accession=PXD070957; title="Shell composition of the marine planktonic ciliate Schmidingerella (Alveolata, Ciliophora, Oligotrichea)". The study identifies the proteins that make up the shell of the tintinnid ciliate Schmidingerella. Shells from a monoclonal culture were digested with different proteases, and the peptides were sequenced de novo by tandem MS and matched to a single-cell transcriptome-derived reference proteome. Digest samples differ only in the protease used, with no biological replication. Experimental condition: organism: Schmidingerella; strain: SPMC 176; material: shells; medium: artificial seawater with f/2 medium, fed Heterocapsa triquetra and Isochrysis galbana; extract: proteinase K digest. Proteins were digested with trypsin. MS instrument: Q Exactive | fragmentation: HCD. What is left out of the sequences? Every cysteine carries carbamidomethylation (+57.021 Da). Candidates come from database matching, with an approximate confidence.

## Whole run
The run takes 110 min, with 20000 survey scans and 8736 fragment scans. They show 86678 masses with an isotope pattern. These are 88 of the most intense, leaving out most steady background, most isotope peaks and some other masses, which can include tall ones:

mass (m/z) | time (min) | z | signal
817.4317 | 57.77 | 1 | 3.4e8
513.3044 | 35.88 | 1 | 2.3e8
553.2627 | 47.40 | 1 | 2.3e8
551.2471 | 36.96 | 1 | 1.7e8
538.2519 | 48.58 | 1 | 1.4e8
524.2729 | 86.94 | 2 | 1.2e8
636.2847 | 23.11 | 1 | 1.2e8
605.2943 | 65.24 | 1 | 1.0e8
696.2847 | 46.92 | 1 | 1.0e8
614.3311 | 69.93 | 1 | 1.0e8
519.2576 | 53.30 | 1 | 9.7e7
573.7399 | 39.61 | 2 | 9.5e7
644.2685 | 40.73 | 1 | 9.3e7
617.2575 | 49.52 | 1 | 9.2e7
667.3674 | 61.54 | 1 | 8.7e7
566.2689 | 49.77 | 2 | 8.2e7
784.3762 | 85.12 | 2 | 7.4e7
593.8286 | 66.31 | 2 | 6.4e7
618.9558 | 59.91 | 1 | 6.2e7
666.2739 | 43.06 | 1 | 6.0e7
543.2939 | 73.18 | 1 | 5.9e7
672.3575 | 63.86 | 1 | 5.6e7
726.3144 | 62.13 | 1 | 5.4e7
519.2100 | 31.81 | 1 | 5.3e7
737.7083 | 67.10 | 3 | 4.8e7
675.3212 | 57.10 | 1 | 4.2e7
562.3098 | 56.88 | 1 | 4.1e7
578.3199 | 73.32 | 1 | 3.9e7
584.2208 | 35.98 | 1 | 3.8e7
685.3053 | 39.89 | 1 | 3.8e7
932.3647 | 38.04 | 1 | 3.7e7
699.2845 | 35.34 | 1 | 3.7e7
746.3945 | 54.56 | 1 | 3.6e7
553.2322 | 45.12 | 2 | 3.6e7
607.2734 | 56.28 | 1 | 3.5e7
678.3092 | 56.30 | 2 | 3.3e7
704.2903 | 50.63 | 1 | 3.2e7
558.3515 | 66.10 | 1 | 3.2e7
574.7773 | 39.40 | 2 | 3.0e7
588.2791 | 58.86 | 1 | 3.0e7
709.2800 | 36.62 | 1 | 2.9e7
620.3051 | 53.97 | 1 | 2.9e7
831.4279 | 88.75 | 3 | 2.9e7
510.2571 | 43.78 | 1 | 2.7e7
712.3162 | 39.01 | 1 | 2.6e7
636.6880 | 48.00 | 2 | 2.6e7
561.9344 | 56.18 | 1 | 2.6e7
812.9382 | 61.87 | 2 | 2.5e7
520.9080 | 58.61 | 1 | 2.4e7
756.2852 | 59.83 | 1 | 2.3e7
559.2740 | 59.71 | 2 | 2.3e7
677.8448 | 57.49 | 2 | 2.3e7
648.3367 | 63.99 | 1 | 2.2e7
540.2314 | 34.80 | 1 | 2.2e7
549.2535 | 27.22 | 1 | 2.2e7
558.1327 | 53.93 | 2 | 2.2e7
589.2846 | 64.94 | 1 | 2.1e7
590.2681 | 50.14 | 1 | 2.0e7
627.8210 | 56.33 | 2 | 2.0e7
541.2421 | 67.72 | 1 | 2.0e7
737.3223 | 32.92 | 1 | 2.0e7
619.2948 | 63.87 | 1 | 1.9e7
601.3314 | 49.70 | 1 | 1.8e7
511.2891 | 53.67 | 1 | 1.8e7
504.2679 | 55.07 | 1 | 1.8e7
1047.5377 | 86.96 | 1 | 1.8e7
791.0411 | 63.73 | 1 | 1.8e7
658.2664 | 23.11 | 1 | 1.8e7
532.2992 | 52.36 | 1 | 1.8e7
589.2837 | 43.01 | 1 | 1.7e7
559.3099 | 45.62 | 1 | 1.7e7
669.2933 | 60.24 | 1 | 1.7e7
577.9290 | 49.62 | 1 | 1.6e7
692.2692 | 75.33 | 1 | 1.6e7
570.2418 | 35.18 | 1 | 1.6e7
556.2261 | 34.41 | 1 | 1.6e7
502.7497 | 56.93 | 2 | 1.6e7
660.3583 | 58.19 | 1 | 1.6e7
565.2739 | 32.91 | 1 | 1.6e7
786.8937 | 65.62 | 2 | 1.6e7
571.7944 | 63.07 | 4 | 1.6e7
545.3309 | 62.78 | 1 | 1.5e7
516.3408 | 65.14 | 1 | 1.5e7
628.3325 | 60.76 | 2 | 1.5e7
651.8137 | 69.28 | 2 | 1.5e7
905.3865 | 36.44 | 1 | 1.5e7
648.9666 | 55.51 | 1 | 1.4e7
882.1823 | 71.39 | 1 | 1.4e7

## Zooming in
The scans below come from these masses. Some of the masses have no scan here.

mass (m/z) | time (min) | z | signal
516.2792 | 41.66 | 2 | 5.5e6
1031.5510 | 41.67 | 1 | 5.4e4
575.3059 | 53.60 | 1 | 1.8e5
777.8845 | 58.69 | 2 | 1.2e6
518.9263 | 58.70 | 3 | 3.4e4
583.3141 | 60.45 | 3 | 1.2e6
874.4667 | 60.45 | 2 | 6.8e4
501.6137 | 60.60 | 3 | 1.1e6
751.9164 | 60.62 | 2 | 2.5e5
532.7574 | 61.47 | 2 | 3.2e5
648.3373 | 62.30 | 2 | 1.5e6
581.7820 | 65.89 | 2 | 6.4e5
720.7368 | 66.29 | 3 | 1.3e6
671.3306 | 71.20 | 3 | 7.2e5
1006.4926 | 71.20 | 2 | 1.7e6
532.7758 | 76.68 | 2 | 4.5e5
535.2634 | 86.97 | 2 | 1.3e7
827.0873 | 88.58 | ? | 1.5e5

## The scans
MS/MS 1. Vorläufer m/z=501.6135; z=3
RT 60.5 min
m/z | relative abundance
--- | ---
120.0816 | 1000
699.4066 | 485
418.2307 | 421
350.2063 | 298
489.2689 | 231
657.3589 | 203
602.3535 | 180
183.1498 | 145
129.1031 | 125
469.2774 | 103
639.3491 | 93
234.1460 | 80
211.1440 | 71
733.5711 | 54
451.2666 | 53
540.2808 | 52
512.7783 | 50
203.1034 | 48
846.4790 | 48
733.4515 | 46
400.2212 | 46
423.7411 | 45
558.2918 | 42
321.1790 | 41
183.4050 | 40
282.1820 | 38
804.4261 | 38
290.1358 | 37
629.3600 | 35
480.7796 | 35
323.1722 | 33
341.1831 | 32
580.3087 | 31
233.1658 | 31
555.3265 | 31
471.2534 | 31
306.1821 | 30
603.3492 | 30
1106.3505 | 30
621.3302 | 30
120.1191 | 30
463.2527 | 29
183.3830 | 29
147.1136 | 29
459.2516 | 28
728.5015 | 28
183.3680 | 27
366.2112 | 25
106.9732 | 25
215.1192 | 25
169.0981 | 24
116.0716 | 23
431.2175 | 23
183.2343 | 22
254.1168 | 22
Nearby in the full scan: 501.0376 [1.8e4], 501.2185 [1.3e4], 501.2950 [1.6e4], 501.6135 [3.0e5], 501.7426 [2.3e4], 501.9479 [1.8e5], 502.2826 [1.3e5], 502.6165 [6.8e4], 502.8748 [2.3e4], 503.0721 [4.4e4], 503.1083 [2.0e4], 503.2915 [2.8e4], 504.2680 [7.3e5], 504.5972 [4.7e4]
Best match: STKGPSVFPLAPSSK [99%]
Fragment matches:
- Imm-F, 120.0816
- y1-H2O, 129.1031
- y1, 147.1136
- int(AP), 169.0981
- int(PL-CO), 183.1498
- int(PL), 211.1440
- y2, 234.1460
- int(PLA), 282.1820
- y3, 321.1790
- int(GPSV), 341.1831
- y7 2+, 350.2063
- y4-H2O, 400.2212
- y4, 418.2307
- y8 2+, 423.7411
- b5, 471.2534
- y5, 489.2689
- b6-H2O, 540.2808
- b6, 558.2918
- y6, 602.3535
- a7, 629.3600
- b7-H2O, 639.3491
- b7, 657.3589
- y7, 699.4066
- b8, 804.4261
- y8, 846.4790

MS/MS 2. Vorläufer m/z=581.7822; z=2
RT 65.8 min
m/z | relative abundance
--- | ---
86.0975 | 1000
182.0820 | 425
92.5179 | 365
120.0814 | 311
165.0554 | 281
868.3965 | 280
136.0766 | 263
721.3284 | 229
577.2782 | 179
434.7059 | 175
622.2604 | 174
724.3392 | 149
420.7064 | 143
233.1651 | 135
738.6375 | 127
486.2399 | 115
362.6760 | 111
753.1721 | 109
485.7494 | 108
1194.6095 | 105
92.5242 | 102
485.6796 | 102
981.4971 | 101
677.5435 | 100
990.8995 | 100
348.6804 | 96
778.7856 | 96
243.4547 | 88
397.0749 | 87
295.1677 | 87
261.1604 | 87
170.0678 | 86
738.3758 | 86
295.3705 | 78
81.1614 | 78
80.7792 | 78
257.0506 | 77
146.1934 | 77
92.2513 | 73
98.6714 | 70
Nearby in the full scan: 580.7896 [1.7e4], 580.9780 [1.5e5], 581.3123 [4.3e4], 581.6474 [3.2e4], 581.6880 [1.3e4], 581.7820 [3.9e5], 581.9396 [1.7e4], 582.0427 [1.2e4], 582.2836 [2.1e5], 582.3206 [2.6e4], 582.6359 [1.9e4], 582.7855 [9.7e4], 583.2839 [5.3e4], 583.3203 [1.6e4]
Best match: SGPQDHVFIY [65%]; or anything else [35%]
Fragment matches:
- Imm-L/I, 86.0975
- Imm-F, 120.0814
- Imm-Y, 136.0766
- y1, 182.0820
- int(FI-CO), 233.1651
- int(FI), 261.1604
- y2, 295.1677
- b8 2+, 434.7059
- int(PQDHV), 577.2782
- b6, 622.2604
- b7, 721.3284
- b8, 868.3965
- b9, 981.4971

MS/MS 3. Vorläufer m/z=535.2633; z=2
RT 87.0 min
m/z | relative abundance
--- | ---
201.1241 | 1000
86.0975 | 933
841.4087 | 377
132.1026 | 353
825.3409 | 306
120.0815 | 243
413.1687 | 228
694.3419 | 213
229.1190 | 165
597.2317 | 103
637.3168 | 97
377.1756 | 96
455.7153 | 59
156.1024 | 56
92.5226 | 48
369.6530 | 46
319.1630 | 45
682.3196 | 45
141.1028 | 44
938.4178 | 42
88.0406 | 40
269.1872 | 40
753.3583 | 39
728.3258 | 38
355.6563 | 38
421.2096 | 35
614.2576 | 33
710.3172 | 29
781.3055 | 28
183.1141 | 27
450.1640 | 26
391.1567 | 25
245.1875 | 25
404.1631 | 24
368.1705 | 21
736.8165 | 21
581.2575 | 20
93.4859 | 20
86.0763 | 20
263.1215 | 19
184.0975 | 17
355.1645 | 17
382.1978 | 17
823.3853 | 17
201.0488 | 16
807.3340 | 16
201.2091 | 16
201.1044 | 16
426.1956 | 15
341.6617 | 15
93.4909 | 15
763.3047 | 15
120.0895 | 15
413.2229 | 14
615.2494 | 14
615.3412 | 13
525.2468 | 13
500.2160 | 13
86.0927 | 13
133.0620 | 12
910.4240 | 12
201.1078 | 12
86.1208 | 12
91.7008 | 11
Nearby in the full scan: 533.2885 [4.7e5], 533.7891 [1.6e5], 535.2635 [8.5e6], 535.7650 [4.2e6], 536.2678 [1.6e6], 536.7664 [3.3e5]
Best match: no reliable match

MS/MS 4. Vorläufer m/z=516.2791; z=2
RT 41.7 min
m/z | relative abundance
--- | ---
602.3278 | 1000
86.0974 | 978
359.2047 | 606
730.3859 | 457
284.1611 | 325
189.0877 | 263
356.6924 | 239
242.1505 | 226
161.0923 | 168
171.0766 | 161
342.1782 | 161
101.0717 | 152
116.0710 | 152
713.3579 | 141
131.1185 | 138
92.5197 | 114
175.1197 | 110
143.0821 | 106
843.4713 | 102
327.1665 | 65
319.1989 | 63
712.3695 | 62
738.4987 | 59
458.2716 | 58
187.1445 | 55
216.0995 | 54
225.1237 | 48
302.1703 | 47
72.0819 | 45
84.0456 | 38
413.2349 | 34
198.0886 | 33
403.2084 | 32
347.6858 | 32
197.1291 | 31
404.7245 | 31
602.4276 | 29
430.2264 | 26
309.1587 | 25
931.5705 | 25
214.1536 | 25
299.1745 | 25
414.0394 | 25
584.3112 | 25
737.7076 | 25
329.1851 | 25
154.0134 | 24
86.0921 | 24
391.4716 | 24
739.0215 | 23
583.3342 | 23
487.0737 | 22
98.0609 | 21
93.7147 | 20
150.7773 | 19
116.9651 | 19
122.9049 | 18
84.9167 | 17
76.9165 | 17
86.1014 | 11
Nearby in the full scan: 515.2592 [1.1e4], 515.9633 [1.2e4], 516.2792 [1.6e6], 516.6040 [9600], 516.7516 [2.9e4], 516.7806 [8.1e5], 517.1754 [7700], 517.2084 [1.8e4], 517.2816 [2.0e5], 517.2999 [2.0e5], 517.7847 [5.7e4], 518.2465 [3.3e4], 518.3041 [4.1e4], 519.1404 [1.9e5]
Best match: STLQSGVPSR [99%]
Fragment matches:
- Imm-V, 72.0819
- Imm-Q-NH3, 84.0456
- Imm-L/I, 86.0974
- Imm-Q, 101.0717
- a2, 161.0923
- b2-H2O, 171.0766
- y1, 175.1197
- b2, 189.0877
- int(VP), 197.1291
- int(QS-H2O), 198.0886
- int(LQ-CO), 214.1536
- int(QS), 216.0995
- int(LQ), 242.1505
- b3-H2O, 284.1611
- b3, 302.1703
- int(LQS), 329.1851
- y3-NH3, 342.1782
- y7-H2O 2+, 356.6924
- y3, 359.2047
- y8-H2O 2+, 413.2349
- b4, 430.2264
- y4, 458.2716
- y6-H2O, 584.3112
- y6, 602.3278
- y7-H2O, 712.3695
- y7-NH3, 713.3579
- y7, 730.3859
- y8, 843.4713

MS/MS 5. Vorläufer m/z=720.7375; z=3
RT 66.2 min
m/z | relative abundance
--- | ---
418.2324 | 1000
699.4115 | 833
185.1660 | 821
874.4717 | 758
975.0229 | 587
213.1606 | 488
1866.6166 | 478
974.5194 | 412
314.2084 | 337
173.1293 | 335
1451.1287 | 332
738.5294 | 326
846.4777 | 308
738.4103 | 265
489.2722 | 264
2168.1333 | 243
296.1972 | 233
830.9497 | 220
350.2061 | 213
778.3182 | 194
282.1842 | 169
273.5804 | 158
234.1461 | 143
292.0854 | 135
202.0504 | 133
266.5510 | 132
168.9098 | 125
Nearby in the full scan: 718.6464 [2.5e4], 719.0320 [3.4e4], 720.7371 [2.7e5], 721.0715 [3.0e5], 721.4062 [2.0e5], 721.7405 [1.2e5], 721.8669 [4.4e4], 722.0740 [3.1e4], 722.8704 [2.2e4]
Compared with scan 1, this peptide measures about 657.37 Da heavier. The peaks in common include that scan's y2, y4, y5, y7, y7 2+ and y8.
Best match: LVTVSSASTKGPSVFPLAPSSK [90%]
Fragment matches:
- a2, 185.1660
- b2, 213.1606
- y2, 234.1461
- int(PLA), 282.1842
- b3-H2O, 296.1972
- b3, 314.2084
- y7 2+, 350.2061
- y4, 418.2324
- y5, 489.2722
- y7, 699.4115
- y17 2+, 830.9497
- y8, 846.4777
- y18 2+, 874.4717
- y20 2+, 974.5194
- y20 2+ iso1, 975.0229

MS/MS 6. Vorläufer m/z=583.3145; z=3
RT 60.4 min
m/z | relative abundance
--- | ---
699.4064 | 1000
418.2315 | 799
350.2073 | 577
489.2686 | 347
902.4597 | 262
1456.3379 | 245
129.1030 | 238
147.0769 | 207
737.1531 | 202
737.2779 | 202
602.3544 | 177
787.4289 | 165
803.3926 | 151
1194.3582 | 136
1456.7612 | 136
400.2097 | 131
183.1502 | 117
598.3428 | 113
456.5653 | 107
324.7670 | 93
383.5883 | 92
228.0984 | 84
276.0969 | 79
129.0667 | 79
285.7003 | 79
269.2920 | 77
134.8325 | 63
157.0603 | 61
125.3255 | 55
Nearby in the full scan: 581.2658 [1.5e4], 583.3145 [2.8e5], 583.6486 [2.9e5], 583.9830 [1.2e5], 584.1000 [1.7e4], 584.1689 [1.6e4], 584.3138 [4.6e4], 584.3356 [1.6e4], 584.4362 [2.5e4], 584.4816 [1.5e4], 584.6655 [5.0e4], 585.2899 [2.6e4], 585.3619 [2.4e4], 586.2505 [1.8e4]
Against scan 1, this peptide measures about 245.10 Da heavier. The peaks in common include that scan's y4, y5, y6, y7 and y7 2+. Moved by the same mass: that scan's b6 to 803.3926 (b9 here), b7 to 902.4597 (b10 here).
Best match: SSASTKGPSVFPLAPSSK [90%]
Fragment matches:
- y1-H2O, 129.1030
- a2, 147.0769
- b2-H2O, 157.0603
- b3-H2O, 228.0984
- y7 2+, 350.2073
- y4, 418.2315
- y5, 489.2686
- y6, 602.3544
- y7, 699.4064
- y16 2+, 787.4289
- b9, 803.3926
- b10, 902.4597

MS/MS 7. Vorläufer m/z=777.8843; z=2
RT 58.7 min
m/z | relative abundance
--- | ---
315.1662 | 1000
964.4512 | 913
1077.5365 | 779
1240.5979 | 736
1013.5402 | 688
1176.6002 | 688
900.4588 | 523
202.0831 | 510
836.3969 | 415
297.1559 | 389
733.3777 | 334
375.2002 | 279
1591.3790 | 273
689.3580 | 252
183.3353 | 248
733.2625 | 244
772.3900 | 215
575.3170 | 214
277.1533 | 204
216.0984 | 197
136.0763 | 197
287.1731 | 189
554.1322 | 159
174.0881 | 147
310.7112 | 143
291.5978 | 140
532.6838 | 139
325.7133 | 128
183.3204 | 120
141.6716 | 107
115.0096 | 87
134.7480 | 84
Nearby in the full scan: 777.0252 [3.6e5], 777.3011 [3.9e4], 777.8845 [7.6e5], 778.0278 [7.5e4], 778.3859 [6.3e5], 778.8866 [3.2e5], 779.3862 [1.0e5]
Best match: NSLYLQM[+15.9949]NSLRAE [99%]
Fragment matches:
- Imm-Y, 136.0763
- a2, 174.0881
- b2, 202.0831
- int(LY), 277.1533
- a3, 287.1731
- b3-H2O, 297.1559
- b3, 315.1662
- y3, 375.2002
- y5, 575.3170
- y6, 689.3580
- y7-CH4SO, 772.3900
- y7, 836.3969
- y8-CH4SO, 900.4588
- y8, 964.4512
- y9-CH4SO, 1013.5402
- y9, 1077.5365
- y10-CH4SO, 1176.6002
- y10, 1240.5979

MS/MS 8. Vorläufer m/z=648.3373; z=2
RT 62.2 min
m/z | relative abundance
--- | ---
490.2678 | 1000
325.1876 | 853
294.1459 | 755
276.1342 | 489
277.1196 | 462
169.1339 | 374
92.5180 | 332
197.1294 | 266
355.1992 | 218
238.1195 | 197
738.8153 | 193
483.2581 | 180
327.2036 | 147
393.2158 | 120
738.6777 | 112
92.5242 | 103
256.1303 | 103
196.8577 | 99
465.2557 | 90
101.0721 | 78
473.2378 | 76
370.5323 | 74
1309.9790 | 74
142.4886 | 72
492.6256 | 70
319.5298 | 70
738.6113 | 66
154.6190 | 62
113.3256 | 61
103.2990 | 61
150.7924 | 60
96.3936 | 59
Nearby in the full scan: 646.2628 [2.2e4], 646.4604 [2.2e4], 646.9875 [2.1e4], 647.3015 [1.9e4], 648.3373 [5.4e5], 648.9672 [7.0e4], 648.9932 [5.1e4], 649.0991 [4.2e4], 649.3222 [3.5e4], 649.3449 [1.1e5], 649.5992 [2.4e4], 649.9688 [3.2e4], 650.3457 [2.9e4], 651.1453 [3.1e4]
Best match: no peptide assigned

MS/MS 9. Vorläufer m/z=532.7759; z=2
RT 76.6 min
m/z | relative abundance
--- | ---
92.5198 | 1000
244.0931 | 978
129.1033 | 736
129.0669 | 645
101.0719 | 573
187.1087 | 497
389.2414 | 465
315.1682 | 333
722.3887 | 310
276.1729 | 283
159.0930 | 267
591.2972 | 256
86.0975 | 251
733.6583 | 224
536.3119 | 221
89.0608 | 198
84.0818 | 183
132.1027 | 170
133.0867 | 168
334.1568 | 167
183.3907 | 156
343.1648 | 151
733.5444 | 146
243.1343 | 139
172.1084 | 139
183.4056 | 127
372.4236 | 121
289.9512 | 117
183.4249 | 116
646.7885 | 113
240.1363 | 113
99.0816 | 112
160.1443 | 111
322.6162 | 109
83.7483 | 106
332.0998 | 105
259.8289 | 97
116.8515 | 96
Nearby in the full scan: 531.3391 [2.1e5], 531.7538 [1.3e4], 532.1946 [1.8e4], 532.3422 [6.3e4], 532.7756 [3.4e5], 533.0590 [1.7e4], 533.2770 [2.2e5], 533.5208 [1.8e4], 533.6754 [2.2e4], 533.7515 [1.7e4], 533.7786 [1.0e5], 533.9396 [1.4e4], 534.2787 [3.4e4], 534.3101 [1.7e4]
Best match: GADVWFKEL [99%]
Fragment matches:
- Imm-K-NH3, 84.0818
- Imm-L/I, 86.0975
- a2, 101.0719
- b2, 129.0669
- y1, 132.1027
- Imm-W, 159.0930
- y2-H2O, 243.1343
- b3, 244.0931
- int(FK), 276.1729
- a4, 315.1682
- int(WF), 334.1568
- b4, 343.1648
- y3, 389.2414
- y4, 536.3119
- int(WFKE), 591.2972
- y5, 722.3887

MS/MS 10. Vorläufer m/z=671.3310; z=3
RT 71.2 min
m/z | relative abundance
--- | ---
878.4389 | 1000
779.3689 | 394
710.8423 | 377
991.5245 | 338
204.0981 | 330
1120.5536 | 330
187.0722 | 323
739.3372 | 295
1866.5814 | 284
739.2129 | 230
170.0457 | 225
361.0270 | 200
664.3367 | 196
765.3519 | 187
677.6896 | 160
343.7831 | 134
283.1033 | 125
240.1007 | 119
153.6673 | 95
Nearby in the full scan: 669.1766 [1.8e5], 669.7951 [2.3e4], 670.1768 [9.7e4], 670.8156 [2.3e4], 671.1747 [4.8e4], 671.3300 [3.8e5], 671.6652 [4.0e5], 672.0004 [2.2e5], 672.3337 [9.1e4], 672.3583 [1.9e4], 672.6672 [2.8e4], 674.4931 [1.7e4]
Best match: LGEHNIDVLEGNEQFINA [90%]
Fragment matches:
- y2-NH3, 187.0722
- y2, 204.0981
- b6, 664.3367
- b13 2+, 710.8423
- b7, 779.3689
- b8, 878.4389
- b9, 991.5245
- b10, 1120.5536

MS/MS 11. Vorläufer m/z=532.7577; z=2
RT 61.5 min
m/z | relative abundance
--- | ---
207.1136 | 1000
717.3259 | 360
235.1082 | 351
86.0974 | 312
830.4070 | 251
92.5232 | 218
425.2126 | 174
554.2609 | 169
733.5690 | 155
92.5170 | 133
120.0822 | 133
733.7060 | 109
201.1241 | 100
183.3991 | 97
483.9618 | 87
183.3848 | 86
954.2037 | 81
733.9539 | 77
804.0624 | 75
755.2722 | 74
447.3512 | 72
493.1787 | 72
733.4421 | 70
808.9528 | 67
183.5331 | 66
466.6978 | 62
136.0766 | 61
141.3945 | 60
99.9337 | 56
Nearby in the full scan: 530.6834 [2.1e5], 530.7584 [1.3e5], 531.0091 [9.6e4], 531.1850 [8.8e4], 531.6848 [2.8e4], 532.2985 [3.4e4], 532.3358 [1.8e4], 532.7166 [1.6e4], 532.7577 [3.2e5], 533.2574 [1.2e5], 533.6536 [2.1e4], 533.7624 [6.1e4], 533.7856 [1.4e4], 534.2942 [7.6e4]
Best match: SFLYEYSR [99%]
Fragment matches:
- Imm-L/I, 86.0974
- Imm-F, 120.0822
- Imm-Y, 136.0766
- a2, 207.1136
- b2, 235.1082
- y3, 425.2126
- y4, 554.2609
- y5, 717.3259
- y6, 830.4070

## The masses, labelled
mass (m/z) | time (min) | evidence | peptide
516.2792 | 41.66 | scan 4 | STLQSGVPSR
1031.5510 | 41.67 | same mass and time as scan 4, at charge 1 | STLQSGVPSR
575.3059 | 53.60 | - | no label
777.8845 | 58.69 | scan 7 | NSLYLQM[+15.9949]NSLRAE
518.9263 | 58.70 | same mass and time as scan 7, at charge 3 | NSLYLQM[+15.9949]NSLRAE
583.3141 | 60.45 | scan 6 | SSASTKGPSVFPLAPSSK
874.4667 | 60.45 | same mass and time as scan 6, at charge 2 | SSASTKGPSVFPLAPSSK
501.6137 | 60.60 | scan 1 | STKGPSVFPLAPSSK
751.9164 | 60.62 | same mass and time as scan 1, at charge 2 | STKGPSVFPLAPSSK
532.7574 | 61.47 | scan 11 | SFLYEYSR
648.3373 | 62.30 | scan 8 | no label
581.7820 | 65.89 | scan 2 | SGPQDHVFIY (uncertain)
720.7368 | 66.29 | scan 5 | LVTVSSASTKGPSVFPLAPSSK
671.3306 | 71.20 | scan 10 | LGEHNIDVLEGNEQFINA
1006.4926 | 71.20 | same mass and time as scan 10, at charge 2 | LGEHNIDVLEGNEQFINA
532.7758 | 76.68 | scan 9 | GADVWFKEL
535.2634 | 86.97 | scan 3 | no label
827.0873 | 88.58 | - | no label